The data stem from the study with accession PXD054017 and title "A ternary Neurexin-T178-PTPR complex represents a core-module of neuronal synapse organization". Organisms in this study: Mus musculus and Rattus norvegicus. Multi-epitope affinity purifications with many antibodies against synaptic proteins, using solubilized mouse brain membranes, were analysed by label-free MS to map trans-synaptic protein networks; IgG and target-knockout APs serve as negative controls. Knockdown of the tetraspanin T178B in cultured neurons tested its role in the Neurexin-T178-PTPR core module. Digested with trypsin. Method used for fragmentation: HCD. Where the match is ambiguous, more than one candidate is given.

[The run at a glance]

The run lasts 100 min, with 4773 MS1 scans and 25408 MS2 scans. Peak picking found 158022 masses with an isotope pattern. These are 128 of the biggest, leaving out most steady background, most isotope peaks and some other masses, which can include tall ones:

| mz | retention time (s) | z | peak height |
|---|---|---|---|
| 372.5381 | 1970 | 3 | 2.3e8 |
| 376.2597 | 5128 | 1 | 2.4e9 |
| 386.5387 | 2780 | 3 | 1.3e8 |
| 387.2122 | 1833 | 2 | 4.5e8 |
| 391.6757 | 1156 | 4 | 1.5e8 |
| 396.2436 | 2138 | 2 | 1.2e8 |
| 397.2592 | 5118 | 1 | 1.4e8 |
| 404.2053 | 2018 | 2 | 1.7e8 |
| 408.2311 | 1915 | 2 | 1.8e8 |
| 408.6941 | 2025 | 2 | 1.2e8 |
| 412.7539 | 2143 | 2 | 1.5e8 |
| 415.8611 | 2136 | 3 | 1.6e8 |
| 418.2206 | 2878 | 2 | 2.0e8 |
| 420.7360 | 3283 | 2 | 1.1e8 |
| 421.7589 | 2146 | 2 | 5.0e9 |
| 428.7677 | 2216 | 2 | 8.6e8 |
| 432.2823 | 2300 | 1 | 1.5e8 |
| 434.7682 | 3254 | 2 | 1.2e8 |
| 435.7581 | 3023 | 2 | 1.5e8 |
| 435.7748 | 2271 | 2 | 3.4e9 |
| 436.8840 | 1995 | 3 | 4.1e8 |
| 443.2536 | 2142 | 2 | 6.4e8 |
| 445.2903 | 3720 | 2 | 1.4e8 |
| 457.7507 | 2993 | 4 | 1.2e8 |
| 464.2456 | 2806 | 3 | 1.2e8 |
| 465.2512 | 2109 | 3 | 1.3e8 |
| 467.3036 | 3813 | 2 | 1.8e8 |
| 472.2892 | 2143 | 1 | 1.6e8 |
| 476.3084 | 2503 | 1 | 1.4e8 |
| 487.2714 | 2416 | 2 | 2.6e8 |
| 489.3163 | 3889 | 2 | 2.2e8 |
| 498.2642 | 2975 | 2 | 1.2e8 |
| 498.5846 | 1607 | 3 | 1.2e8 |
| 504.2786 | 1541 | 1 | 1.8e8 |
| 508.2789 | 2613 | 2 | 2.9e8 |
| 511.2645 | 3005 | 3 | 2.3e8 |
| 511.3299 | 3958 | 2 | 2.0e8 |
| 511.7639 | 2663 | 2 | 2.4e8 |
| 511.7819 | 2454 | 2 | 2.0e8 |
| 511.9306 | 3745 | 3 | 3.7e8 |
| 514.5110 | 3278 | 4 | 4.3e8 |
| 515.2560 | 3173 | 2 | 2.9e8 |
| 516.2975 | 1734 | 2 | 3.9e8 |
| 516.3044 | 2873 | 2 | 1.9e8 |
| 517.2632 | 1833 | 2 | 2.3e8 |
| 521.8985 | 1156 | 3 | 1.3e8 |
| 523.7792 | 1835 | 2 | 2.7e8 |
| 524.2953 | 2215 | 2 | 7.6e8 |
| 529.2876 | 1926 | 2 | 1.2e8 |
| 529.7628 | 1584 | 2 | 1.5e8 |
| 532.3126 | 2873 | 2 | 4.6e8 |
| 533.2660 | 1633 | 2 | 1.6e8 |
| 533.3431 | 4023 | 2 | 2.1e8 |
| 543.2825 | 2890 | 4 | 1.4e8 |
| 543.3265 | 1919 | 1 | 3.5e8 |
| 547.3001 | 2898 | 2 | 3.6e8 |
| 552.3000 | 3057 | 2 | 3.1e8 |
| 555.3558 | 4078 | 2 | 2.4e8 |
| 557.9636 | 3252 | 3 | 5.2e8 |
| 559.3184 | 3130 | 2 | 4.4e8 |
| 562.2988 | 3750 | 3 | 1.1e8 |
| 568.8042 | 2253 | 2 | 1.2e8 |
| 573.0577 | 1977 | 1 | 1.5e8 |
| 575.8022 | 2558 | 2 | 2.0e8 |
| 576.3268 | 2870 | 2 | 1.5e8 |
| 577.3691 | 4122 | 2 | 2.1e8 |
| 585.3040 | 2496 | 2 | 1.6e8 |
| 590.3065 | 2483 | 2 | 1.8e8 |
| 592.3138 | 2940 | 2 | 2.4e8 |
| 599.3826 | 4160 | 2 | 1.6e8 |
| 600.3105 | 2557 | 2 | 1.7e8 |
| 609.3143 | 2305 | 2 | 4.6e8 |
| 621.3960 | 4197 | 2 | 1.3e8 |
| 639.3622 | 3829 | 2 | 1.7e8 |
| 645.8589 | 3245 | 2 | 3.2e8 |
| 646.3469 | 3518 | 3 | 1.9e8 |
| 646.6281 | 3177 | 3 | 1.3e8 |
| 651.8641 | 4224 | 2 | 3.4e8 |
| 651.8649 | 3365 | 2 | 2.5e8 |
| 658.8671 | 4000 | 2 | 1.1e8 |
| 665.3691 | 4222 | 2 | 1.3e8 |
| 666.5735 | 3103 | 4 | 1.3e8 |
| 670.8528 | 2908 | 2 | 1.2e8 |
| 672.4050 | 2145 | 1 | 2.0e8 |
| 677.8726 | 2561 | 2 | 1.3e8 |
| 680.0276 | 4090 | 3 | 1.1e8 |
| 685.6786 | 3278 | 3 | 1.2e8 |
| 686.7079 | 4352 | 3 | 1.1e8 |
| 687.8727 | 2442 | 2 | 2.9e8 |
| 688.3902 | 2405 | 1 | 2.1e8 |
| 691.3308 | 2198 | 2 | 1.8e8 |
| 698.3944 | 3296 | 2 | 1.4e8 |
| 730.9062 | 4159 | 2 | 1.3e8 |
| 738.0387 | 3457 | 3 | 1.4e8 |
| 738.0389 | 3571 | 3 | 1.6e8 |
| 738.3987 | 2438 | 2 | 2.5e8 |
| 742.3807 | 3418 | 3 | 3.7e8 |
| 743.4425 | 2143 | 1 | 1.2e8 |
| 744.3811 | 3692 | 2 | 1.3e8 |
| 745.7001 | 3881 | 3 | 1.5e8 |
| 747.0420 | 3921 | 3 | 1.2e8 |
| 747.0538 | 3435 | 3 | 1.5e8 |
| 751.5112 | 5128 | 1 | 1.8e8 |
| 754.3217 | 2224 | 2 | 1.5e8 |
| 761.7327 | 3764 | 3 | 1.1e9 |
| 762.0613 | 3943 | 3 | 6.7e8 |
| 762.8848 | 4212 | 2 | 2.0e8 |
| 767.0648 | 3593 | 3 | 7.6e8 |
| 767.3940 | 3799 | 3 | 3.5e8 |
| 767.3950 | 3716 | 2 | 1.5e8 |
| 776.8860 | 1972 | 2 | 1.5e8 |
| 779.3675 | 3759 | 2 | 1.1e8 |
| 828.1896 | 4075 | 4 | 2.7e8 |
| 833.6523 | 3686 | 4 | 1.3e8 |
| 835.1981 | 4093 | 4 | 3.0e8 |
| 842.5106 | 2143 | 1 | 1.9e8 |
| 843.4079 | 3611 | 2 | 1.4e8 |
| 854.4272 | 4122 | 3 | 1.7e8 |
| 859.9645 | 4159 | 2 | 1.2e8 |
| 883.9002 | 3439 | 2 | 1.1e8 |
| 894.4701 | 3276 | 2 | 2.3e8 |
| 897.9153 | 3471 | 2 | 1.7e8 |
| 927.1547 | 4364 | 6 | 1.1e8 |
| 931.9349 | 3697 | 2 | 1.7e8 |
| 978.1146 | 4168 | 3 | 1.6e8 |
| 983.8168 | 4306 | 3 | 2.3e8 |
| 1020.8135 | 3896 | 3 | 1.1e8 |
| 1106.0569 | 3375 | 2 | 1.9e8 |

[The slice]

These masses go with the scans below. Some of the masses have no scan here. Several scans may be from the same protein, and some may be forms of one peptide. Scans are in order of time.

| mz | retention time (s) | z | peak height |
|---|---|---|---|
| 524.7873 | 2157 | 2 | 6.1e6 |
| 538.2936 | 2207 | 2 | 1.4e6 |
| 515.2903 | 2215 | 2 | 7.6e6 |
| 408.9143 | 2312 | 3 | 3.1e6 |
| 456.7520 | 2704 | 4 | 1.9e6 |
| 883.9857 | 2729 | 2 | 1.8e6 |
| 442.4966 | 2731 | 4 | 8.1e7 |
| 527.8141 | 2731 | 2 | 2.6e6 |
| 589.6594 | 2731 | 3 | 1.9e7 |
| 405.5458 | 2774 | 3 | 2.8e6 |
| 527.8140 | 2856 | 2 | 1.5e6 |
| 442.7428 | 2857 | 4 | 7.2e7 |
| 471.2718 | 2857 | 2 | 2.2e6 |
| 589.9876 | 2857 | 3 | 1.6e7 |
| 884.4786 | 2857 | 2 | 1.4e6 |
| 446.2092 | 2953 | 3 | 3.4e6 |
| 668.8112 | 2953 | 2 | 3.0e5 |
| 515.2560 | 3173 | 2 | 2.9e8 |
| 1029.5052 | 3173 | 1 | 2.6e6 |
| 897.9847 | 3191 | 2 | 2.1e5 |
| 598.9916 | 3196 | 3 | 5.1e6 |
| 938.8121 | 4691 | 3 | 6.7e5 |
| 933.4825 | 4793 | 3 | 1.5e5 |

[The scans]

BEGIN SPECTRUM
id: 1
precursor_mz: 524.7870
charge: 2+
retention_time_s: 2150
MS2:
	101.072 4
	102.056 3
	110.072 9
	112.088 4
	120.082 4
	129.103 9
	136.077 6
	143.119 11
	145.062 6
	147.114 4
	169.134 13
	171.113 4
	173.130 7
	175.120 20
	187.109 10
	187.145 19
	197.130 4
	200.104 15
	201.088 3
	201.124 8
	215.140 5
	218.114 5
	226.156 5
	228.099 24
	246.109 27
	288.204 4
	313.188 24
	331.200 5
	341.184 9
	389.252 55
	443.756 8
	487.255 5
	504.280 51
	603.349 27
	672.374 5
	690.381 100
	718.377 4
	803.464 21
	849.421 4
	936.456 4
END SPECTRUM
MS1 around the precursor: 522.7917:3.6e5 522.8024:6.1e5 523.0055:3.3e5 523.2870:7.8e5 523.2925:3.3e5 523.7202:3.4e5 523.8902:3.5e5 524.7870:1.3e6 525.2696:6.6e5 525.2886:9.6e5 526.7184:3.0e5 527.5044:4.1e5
Peptide matches: {"SGTISVN(+0.98)TLR": 0.99}
Annotation: 175.12 is y(1), 288.20 is y(2), 389.25 is y(3), 504.28 is y(4), 603.35 is y(5), 690.38 is y(6), 803.46 is y(7), 145.06 is b(2), 246.11 is b(3), 487.26 is y(4)-NH3, 672.37 is y(6)-H2O, 443.76 is y(8)-H2O++, 228.10 is b(3)-H2O, 341.18 is b(4)-H2O, 218.11 is a(3), 173.13 is int(IS-CO), 187.11 is int(SV), 187.15 is int(TI-CO), 197.13 is int(TI-H2O), 201.12 is int(IS), 215.14 is int(TI), 112.09 is imm. R-NH3

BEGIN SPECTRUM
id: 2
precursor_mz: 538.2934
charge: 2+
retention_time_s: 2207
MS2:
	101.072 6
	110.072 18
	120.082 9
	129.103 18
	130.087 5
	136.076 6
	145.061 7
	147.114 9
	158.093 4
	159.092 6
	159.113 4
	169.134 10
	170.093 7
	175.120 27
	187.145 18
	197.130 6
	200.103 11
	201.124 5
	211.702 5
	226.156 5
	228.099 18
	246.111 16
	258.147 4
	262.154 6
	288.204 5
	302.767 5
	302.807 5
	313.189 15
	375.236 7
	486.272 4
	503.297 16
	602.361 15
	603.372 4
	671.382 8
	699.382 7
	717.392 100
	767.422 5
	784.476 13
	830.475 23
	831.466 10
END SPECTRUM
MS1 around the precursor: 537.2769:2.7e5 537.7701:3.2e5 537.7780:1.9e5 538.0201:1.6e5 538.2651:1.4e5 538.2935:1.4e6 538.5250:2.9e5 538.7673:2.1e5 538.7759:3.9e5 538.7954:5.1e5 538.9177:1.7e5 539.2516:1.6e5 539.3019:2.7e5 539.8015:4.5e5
Against scan 1, this peptide measures about 27.01 Da heavier. Shared peaks include that scan's b(2), b(3), y(1) and y(2). Shifted by that mass: that scan's y(6) to 717.39, y(7) to 830.48.
Peptide matches: {"SGTIS(+27.99)VNTLR": 0.90}
Annotation: 175.12 is y(1), 288.20 is y(2), 503.30 is y(4), 602.36 is y(5), 717.39 is y(6), 830.48 is y(7), 145.06 is b(2), 246.11 is b(3), 158.09 is y(1)-NH3, 486.27 is y(4)-NH3, 699.38 is y(6)-H2O, 228.10 is b(3)-H2O

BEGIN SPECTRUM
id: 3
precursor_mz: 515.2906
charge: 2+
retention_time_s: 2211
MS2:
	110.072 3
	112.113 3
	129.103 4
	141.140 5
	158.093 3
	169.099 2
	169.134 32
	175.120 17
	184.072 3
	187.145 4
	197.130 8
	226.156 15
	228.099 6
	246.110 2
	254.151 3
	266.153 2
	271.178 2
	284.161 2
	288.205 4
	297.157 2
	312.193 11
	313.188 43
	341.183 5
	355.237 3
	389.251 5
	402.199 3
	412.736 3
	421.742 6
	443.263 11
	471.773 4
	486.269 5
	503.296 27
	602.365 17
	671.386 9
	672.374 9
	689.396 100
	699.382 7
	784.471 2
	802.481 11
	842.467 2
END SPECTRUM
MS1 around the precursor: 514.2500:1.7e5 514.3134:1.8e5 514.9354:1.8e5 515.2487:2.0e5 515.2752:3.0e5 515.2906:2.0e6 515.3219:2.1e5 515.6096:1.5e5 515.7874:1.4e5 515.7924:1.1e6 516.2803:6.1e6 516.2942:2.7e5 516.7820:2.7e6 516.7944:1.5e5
Relative to scan 1, this peptide measures about 18.99 Da lighter. Shared peaks include scan 1's y(1), y(2) and y(3).
Peptide matches: {"SGT(-18.01)ISVNTLR": 0.80}
Annotation: 175.12 is y(1), 288.21 is y(2), 389.25 is y(3), 503.30 is y(4), 602.37 is y(5), 689.40 is y(6), 802.48 is y(7), 443.26 is y(8)++, 471.77 is y(9)++, 228.10 is b(3), 341.18 is b(4), 158.09 is y(1)-NH3, 271.18 is y(2)-NH3, 486.27 is y(4)-NH3, 671.39 is y(6)-H2O, 672.37 is y(6)-NH3, 784.47 is y(7)-H2O, 313.19 is a(4), 169.13 is int(T(-18.01)I-CO), 197.13 is int(T(-18.01)I), 254.15 is int(GT(-18.01)I), 266.15 is int(T(-18.01)IS-H2O), 284.16 is int(T(-18.01)IS), 402.20 is int(SVNT)

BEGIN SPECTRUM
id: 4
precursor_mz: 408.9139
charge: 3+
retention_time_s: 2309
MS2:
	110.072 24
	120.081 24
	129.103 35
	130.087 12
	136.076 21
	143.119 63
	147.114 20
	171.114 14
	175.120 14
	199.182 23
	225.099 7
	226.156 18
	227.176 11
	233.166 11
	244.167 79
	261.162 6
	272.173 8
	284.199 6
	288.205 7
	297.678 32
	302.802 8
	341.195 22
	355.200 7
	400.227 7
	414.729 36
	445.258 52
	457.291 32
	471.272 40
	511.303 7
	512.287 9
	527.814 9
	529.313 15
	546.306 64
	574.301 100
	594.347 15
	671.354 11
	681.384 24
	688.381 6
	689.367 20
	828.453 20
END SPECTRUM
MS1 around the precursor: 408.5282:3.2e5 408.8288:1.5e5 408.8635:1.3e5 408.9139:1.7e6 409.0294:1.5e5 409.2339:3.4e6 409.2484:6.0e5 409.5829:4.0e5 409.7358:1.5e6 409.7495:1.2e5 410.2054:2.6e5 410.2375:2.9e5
Peptide matches: {"GLILFSHGKPR": 0.99}
Annotation: 175.12 is y(1), 272.17 is y(2), 457.29 is y(4), 594.35 is y(5), 297.68 is y(5)++, 681.38 is y(6), 341.20 is y(6)++, 828.45 is y(7), 414.73 is y(7)++, 471.27 is y(8)++, 527.81 is y(9)++, 171.11 is b(2), 284.20 is b(3), 143.12 is a(2), 199.18 is int(LI-CO), 225.10 is int(SH), 226.16 is int(KP), 227.18 is int(LI), 233.17 is int(LF-CO), 261.16 is int(LF), 110.07 is imm. H, 120.08 is imm. F

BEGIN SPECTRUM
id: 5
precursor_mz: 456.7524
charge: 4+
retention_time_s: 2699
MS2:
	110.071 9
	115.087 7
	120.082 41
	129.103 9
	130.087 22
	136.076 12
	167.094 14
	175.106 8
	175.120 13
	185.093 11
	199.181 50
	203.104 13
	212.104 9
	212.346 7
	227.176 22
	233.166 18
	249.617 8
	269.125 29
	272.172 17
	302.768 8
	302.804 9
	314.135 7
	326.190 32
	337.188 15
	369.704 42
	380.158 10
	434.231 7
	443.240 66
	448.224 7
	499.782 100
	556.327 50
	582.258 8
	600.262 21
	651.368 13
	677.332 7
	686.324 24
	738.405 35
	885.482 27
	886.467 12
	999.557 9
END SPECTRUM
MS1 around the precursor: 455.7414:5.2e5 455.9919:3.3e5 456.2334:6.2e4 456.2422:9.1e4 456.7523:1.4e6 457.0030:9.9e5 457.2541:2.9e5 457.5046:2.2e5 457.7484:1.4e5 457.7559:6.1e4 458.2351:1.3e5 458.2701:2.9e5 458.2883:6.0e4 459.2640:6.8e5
Peptide matches: {"TTEPNGLILFSH(+57.02)GKPR": 0.35, "TTEPNGLILFSHGK(+57.02)PR": 0.35}
The fragments leave the site open.
Annotation, assuming the first: 175.12 is y(1), 272.17 is y(2), 651.37 is y(5), 326.19 is y(5)++, 738.41 is y(6), 369.70 is y(6)++, 885.48 is y(7), 443.24 is y(7)++, 499.78 is y(8)++, 556.33 is y(9)++, 203.10 is b(2), 600.26 is b(6), 434.23 is y(7)-H2O++, 185.09 is b(2)-H2O, 314.14 is b(3)-H2O, 582.26 is b(6)-H2O, 175.11 is a(2), 199.18 is int(LI-CO), 212.10 is int(PN), 227.18 is int(LI), 269.13 is int(PNG), 110.07 is imm. H, 120.08 is imm. F

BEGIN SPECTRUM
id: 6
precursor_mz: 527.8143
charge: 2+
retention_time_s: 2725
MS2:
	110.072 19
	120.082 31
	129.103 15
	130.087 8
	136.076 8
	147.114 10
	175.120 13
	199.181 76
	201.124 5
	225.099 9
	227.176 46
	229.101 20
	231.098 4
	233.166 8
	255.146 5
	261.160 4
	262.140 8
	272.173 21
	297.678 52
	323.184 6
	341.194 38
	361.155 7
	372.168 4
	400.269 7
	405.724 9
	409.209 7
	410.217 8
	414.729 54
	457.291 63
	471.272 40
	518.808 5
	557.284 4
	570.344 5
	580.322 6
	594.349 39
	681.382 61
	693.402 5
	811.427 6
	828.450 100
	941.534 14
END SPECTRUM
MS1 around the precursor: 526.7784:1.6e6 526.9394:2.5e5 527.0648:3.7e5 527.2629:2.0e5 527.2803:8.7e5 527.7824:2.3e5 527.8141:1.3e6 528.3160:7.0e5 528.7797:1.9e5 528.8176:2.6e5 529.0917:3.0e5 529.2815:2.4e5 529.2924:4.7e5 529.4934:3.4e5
Against scan 4, this peptide measures about 170.11 Da lighter. Recurring here: scan 4's y(4), y(5), y(5)++, y(6), y(6)++, y(7), y(7)++ and y(8)++.
Peptide matches: {"ILFSHGKPR": 0.99}
Annotation: 175.12 is y(1), 272.17 is y(2), 400.27 is y(3), 457.29 is y(4), 594.35 is y(5), 297.68 is y(5)++, 681.38 is y(6), 341.19 is y(6)++, 828.45 is y(7), 414.73 is y(7)++, 941.53 is y(8), 471.27 is y(8)++, 227.18 is b(2), 255.15 is y(2)-NH3, 811.43 is y(7)-NH3, 405.72 is y(7)-H2O++, 580.32 is b(5)-H2O, 199.18 is a(2), 518.81 is precursor-H2O++, 225.10 is int(SH), 233.17 is int(LF-CO), 261.16 is int(LF), 323.18 is int(HGK), 372.17 is int(FSH), 410.22 is int(SHGK), 110.07 is imm. H, 120.08 is imm. F

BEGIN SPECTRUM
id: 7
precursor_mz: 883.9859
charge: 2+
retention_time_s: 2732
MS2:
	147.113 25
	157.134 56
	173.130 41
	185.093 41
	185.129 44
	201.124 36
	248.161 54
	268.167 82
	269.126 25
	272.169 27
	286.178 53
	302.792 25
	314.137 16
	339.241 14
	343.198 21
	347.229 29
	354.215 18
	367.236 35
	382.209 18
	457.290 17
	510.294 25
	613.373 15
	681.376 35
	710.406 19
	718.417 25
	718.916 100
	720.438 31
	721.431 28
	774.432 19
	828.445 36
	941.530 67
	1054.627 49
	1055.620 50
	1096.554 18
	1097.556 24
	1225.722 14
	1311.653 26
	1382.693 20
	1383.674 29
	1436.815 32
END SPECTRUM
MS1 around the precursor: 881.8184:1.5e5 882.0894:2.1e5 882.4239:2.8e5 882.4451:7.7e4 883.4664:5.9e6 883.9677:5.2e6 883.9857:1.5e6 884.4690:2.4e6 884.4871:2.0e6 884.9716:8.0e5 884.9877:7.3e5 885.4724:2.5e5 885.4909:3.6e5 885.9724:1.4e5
Against scan 4, the neutral mass is about 542.24 Da heavier. The peaks in common include scan 4's y(2), y(4), y(6) and y(7).
Peptide matches: {"TTEPNGLILFSHGKPR": 0.90}
Annotation: 272.17 is y(2), 457.29 is y(4), 681.38 is y(6), 828.45 is y(7), 941.53 is y(8), 1054.63 is y(9), 718.42 is y(13)++, 774.43 is y(14)-NH3++, 185.09 is b(2)-H2O, 314.14 is b(3)-H2O, 269.13 is int(PNG), 382.21 is int(PNGL)

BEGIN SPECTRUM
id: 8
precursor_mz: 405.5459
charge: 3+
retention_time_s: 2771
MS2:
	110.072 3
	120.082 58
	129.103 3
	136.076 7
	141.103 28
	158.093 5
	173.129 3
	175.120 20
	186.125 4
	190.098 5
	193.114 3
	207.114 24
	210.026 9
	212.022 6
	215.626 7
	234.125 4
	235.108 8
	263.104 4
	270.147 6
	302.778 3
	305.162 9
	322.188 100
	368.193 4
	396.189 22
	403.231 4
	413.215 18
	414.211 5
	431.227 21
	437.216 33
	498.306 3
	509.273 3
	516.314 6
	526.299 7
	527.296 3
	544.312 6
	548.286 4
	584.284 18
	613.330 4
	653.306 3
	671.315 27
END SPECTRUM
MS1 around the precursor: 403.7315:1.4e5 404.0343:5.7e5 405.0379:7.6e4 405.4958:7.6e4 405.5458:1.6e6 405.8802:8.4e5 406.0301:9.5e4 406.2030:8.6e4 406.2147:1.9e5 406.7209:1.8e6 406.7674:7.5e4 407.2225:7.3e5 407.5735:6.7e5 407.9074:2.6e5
Peptide matches: {"(+57.02)-KTGSISFDFR": 0.55, "K(+57.02)TGSISFDFR": 0.35}
The fragments leave the site open.
Annotation, assuming the first: 175.12 is y(1), 322.19 is y(2), 437.22 is y(3), 584.28 is y(4), 671.32 is y(5), 186.13 is b(1), 431.23 is b(4), 544.31 is b(5), 158.09 is y(1)-NH3, 305.16 is y(2)-NH3, 653.31 is y(5)-H2O, 270.15 is b(2)-NH3, 413.22 is b(4)-H2O, 207.11 is b(4)-H2O++, 526.30 is b(5)-H2O, 613.33 is b(6)-H2O, 403.23 is a(4), 516.31 is a(5), 235.11 is int(SF), 263.10 is int(FD), 120.08 is imm. F

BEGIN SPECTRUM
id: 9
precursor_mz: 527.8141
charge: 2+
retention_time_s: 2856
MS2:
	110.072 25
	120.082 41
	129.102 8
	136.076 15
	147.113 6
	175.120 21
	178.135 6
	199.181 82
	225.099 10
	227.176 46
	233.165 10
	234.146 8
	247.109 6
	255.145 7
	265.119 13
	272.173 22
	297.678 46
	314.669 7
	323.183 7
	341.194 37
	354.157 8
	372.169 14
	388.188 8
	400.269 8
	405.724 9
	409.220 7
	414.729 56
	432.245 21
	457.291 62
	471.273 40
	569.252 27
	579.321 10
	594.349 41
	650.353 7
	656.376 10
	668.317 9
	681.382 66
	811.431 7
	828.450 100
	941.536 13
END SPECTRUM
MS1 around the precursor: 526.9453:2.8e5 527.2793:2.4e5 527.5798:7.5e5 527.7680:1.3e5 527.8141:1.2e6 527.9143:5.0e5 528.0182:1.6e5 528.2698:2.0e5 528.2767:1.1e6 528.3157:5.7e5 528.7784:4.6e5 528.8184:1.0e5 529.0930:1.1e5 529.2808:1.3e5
The same precursor as scan 6, but 2 min later. The peaks in common include that scan's y(5), y(5)++, y(6), y(6)++, y(7), y(7)++, y(8) and y(8)++.
Peptide matches: {"ILFSHGKPR": 0.99}
Annotation: 175.12 is y(1), 272.17 is y(2), 400.27 is y(3), 457.29 is y(4), 594.35 is y(5), 297.68 is y(5)++, 681.38 is y(6), 341.19 is y(6)++, 828.45 is y(7), 414.73 is y(7)++, 941.54 is y(8), 471.27 is y(8)++, 227.18 is b(2), 255.15 is y(2)-NH3, 811.43 is y(7)-NH3, 405.72 is y(7)-H2O++, 432.25 is b(8)-NH3++, 199.18 is a(2), 225.10 is int(SH), 323.18 is int(HGK), 354.16 is int(FSH-H2O), 372.17 is int(FSH), 110.07 is imm. H, 120.08 is imm. F

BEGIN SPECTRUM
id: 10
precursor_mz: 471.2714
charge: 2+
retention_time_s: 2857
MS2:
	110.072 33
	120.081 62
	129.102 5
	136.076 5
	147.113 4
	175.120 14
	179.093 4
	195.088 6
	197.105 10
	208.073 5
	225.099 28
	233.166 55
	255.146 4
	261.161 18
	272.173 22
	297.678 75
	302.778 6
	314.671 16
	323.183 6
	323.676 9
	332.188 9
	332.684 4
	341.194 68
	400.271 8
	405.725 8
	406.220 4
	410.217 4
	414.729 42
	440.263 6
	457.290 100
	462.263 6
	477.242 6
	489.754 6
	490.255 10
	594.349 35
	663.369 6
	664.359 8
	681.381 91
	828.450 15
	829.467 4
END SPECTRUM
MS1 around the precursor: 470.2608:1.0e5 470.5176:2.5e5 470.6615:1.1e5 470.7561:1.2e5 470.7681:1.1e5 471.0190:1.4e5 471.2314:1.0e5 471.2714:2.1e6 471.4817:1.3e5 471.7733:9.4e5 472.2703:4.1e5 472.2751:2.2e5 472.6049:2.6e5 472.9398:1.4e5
Against scan 9, this peptide measures about 113.09 Da lighter. The two peak together, so the shorter may have broken off the longer in the ion source. The peaks in common include that scan's y(3), y(4), y(5), y(5)++, y(6), y(6)++, y(7) and y(7)++.
Peptide matches: {"LFSHGKPR": 0.99}
Annotation: 175.12 is y(1), 272.17 is y(2), 400.27 is y(3), 457.29 is y(4), 594.35 is y(5), 297.68 is y(5)++, 681.38 is y(6), 341.19 is y(6)++, 828.45 is y(7), 414.73 is y(7)++, 261.16 is b(2), 255.15 is y(2)-NH3, 440.26 is y(4)-NH3, 663.37 is y(6)-H2O, 664.36 is y(6)-NH3, 332.19 is y(6)-H2O++, 332.68 is y(6)-NH3++, 405.73 is y(7)-H2O++, 406.22 is y(7)-NH3++, 233.17 is a(2), 462.26 is precursor-H2O++, 195.09 is int(HG), 197.11 is int(SH-CO), 225.10 is int(SH), 323.18 is int(HGK), 410.22 is int(SHGK), 110.07 is imm. H, 120.08 is imm. F

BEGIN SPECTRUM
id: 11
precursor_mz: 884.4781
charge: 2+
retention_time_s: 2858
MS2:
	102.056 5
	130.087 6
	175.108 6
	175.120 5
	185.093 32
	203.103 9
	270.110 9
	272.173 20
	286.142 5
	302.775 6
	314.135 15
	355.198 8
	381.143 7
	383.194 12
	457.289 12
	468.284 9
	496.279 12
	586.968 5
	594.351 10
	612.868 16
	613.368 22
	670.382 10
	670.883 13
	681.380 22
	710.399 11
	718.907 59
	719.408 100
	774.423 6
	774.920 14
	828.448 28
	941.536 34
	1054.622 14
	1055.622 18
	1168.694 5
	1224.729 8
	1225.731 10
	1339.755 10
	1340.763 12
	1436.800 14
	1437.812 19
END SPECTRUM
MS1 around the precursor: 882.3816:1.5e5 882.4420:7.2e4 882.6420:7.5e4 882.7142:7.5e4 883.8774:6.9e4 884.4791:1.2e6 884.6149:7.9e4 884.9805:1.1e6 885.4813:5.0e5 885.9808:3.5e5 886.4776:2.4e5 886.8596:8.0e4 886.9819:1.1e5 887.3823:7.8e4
Compared with scan 7, this peptide measures about 0.98 Da heavier. The peaks in common include that scan's y(2), y(4), y(6), y(7), y(8) and y(9). Moved by the same mass, divided by the ion's charge: scan 7's y(13)++ to 718.91.
Peptide matches: {"TTEPN(+0.98)GLILFSHGKPR": 0.98}
Annotation: 175.12 is y(1), 272.17 is y(2), 457.29 is y(4), 594.35 is y(5), 681.38 is y(6), 828.45 is y(7), 941.54 is y(8), 1054.62 is y(9), 1224.73 is y(11), 612.87 is y(11)++, 1339.76 is y(12), 670.38 is y(12)++, 1436.80 is y(13), 718.91 is y(13)++, 203.10 is b(2), 710.40 is y(13)-NH3++, 774.42 is y(14)-H2O++, 774.92 is y(14)-NH3++, 185.09 is b(2)-H2O, 314.14 is b(3)-H2O, 175.11 is a(2), 270.11 is int(PN(+0.98)G), 286.14 is int(N(+0.98)GL), 383.19 is int(PN(+0.98)GL), 496.28 is int(PN(+0.98)GLI), 102.06 is imm. E, 613.37 is y(11)++ isotope, 670.88 is y(12)++ isotope, 719.41 is y(13)++ isotope, 1055.62 is y(9) isotope, 1225.73 is y(11) isotope, 1340.76 is y(12) isotope, 1437.81 is y(13) isotope

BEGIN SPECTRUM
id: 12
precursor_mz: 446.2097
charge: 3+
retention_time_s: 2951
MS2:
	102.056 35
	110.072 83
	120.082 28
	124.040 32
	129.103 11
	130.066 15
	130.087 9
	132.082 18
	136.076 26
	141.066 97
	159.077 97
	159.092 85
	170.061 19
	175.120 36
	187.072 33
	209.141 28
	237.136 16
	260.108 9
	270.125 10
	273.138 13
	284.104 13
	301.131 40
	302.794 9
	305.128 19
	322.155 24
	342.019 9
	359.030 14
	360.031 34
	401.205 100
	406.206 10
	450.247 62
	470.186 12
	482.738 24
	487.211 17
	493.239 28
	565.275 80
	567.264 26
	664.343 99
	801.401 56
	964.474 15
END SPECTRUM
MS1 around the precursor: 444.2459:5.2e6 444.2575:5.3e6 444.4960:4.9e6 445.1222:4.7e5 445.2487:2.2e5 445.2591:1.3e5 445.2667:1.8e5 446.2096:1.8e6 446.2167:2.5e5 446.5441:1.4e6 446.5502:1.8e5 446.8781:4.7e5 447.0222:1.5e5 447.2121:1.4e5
Peptide matches: {"GEWYHVDFQR": 0.99}
Annotation: 175.12 is y(1), 450.25 is y(3), 565.28 is y(4), 664.34 is y(5), 801.40 is y(6), 401.21 is y(6)++, 964.47 is y(7), 482.74 is y(7)++, 187.07 is b(2), 567.26 is y(8)-NH3++, 159.08 is a(2), 209.14 is int(HV-CO), 237.14 is int(HV), 273.14 is int(YH-CO), 301.13 is int(YH), 487.21 is int(WYH), 102.06 is imm. E, 110.07 is imm. H, 120.08 is imm. F, 136.08 is imm. Y, 159.09 is imm. W

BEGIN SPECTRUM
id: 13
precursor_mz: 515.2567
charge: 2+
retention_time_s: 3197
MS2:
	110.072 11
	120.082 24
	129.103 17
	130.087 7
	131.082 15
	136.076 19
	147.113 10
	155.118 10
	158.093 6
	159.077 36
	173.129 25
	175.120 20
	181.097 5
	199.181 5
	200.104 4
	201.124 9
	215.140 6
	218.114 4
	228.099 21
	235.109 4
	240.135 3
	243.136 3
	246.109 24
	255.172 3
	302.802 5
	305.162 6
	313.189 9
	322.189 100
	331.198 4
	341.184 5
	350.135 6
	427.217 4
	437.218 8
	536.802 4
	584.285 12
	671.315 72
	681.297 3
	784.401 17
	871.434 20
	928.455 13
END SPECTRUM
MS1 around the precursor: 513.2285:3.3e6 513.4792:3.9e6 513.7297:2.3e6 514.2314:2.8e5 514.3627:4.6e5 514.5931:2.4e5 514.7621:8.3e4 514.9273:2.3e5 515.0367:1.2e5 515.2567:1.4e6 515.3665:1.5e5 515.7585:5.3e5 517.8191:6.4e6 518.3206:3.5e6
Peptide matches: {"TGSISFDFR": 0.99}
Annotation: 175.12 is y(1), 322.19 is y(2), 437.22 is y(3), 584.29 is y(4), 671.32 is y(5), 784.40 is y(6), 871.43 is y(7), 928.46 is y(8), 159.08 is b(2), 246.11 is b(3), 158.09 is y(1)-NH3, 305.16 is y(2)-NH3, 427.22 is y(7)-H2O++, 228.10 is b(3)-H2O, 341.18 is b(4)-H2O, 131.08 is a(2), 218.11 is a(3), 173.13 is int(SI-CO), 201.12 is int(SI), 235.11 is int(SF), 350.14 is int(SFD), 120.08 is imm. F

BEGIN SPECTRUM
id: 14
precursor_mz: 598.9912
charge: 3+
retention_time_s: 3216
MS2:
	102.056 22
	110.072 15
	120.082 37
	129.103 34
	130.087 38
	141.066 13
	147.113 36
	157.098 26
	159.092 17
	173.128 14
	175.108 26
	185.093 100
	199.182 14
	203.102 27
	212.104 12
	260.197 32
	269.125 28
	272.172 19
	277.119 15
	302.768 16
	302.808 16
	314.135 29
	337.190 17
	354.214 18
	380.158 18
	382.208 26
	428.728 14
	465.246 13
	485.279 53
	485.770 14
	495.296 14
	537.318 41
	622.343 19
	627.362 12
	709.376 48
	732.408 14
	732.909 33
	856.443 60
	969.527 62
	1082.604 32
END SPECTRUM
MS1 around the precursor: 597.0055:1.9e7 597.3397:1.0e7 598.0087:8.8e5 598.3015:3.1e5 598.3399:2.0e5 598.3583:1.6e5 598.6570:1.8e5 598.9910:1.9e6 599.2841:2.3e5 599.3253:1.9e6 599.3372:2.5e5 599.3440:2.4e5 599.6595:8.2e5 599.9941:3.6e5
Relative to scan 7, the neutral mass is about 27.99 Da heavier. Recurring here: scan 7's y(2). Shifted by that mass: that scan's y(4) to 485.28, y(6) to 709.38, y(7) to 856.44, y(8) to 969.53, y(9) to 1082.60.
Peptide matches: {"TTEPNGLILFSHGK(+27.99)PR": 0.90}
Annotation: 272.17 is y(2), 485.28 is y(4), 622.34 is y(5), 709.38 is y(6), 856.44 is y(7), 428.73 is y(7)++, 969.53 is y(8), 1082.60 is y(9), 732.41 is y(13)++, 203.10 is b(2), 185.09 is b(2)-H2O, 314.14 is b(3)-H2O, 175.11 is a(2), 212.10 is int(PN), 269.13 is int(PNG), 382.21 is int(PNGL), 495.30 is int(PNGLI), 102.06 is imm. E, 110.07 is imm. H, 120.08 is imm. F

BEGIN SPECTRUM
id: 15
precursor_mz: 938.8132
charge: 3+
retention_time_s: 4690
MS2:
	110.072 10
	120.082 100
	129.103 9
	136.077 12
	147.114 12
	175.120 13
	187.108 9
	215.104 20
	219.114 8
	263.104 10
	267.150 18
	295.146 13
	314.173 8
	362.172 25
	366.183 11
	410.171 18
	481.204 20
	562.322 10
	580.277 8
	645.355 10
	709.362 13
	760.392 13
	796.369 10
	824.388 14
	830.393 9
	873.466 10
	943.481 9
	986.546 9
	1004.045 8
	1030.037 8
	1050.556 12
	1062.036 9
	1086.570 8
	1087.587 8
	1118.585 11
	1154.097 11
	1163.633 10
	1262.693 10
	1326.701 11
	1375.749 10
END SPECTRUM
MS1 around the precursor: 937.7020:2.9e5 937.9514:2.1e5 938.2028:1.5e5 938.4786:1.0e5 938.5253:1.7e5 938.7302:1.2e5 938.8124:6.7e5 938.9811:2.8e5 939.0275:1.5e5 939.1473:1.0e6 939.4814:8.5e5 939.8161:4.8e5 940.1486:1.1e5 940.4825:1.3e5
Peptide matches: {"VDFFAIEMLDGHLYLLLDM(+15.99)GSGTIK": 0.90}
Annotation: 147.11 is y(1), 562.32 is y(6), 709.36 is y(7), 824.39 is y(8), 1050.56 is y(10), 1163.63 is y(11), 1326.70 is y(12), 215.10 is b(2), 362.17 is b(3), 580.28 is b(5), 129.10 is y(1)-H2O, 760.39 is y(8)-CH4SO, 187.11 is a(2), 219.11 is int(FA), 263.10 is int(DF), 267.15 is int(FF-CO), 295.15 is int(FF), 314.17 is int(AIE), 366.18 is int(FFA), 410.17 is int(DFF), 110.07 is imm. H, 120.08 is imm. F, 136.08 is imm. Y

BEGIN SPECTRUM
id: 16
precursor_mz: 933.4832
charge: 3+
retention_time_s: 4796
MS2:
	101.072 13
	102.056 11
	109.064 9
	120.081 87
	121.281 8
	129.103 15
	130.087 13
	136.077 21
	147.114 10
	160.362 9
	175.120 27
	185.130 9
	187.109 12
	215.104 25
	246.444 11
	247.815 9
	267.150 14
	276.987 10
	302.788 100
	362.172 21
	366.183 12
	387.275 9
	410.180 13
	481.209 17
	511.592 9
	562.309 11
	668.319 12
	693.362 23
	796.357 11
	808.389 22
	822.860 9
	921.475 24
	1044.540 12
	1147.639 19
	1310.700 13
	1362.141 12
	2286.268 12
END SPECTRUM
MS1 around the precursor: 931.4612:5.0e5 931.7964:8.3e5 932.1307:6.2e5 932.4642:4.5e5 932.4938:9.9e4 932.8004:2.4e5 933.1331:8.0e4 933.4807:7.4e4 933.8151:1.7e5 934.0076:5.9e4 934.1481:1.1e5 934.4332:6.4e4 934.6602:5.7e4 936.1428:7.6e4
Against scan 15, this peptide measures about 15.99 Da lighter. The peaks in common include that scan's b(2), b(3) and y(1). Moved by the same mass: that scan's y(8) to 808.39, y(11) to 1147.64, y(12) to 1310.70.
Peptide matches: {"VDFFAIEMLDGHLYLLLDMGSGTIK": 0.90}
Annotation: 147.11 is y(1), 808.39 is y(8), 921.48 is y(9), 1147.64 is y(11), 1310.70 is y(12), 215.10 is b(2), 362.17 is b(3), 693.36 is b(6), 129.10 is y(1)-H2O, 130.09 is y(1)-NH3, 1044.54 is b(18)-H2O++, 187.11 is a(2), 185.13 is int(AI), 366.18 is int(FFA), 481.21 is int(DFFA), 102.06 is imm. E, 120.08 is imm. F, 136.08 is imm. Y

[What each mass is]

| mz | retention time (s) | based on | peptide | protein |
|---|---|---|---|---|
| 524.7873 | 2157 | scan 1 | SGTISVN(+0.98)TLR | Nrxn1 |
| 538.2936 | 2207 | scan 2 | SGTIS(+27.99)VNTLR | Nrxn1 |
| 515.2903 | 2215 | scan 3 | SGT(-18.01)ISVNTLR (uncertain) | Nrxn1, if the peptide is right |
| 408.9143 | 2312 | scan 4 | GLILFSHGKPR | Nrxn1 |
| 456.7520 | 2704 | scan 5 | TTEPNGLILFSH(+57.02)GKPR (only a guess) | Nrxn1, if the peptide is right |
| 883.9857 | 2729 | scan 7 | TTEPNGLILFSHGKPR | Nrxn1 |
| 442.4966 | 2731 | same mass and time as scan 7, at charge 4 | TTEPNGLILFSHGKPR | Nrxn1 |
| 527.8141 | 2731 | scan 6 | ILFSHGKPR | Nrxn1 |
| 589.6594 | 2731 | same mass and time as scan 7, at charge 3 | TTEPNGLILFSHGKPR | Nrxn1 |
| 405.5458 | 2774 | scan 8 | (+57.02)-KTGSISFDFR (site uncertain) | Nrxn1 |
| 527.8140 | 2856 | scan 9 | ILFSHGKPR | Nrxn1 |
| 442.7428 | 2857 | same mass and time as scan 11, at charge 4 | TTEPN(+0.98)GLILFSHGKPR | Nrxn1 |
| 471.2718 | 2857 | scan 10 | LFSHGKPR | Nrxn1 |
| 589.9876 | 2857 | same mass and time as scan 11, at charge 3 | TTEPN(+0.98)GLILFSHGKPR | Nrxn1 |
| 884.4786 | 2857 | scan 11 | TTEPN(+0.98)GLILFSHGKPR | Nrxn1 |
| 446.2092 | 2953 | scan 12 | GEWYHVDFQR | Nrxn1 |
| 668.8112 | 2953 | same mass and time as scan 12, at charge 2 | GEWYHVDFQR | Nrxn1 |
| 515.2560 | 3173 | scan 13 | TGSISFDFR | Nrxn1 |
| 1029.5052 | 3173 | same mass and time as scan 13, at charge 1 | TGSISFDFR | Nrxn1 |
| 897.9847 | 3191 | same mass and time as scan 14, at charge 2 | TTEPNGLILFSHGK(+27.99)PR | Nrxn1 |
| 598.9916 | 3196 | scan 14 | TTEPNGLILFSHGK(+27.99)PR | Nrxn1 |
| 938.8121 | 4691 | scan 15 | VDFFAIEMLDGHLYLLLDM(+15.99)GSGTIK | Nrxn1 |
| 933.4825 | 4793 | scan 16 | VDFFAIEMLDGHLYLLLDMGSGTIK | Nrxn1 |

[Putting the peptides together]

- Scans 1, 2, 4, 6, 7, 8, 9, 10, 11, 12, 13, 14, 15 and 16: 9 peptides of Neurexin-1 (Nrxn1, Q63372, Rattus norvegicus). These scans cover residues 523-548, 561-585, 596-605 and 609-618 of its 1530 residues. Scans 3 and 5 may belong here too.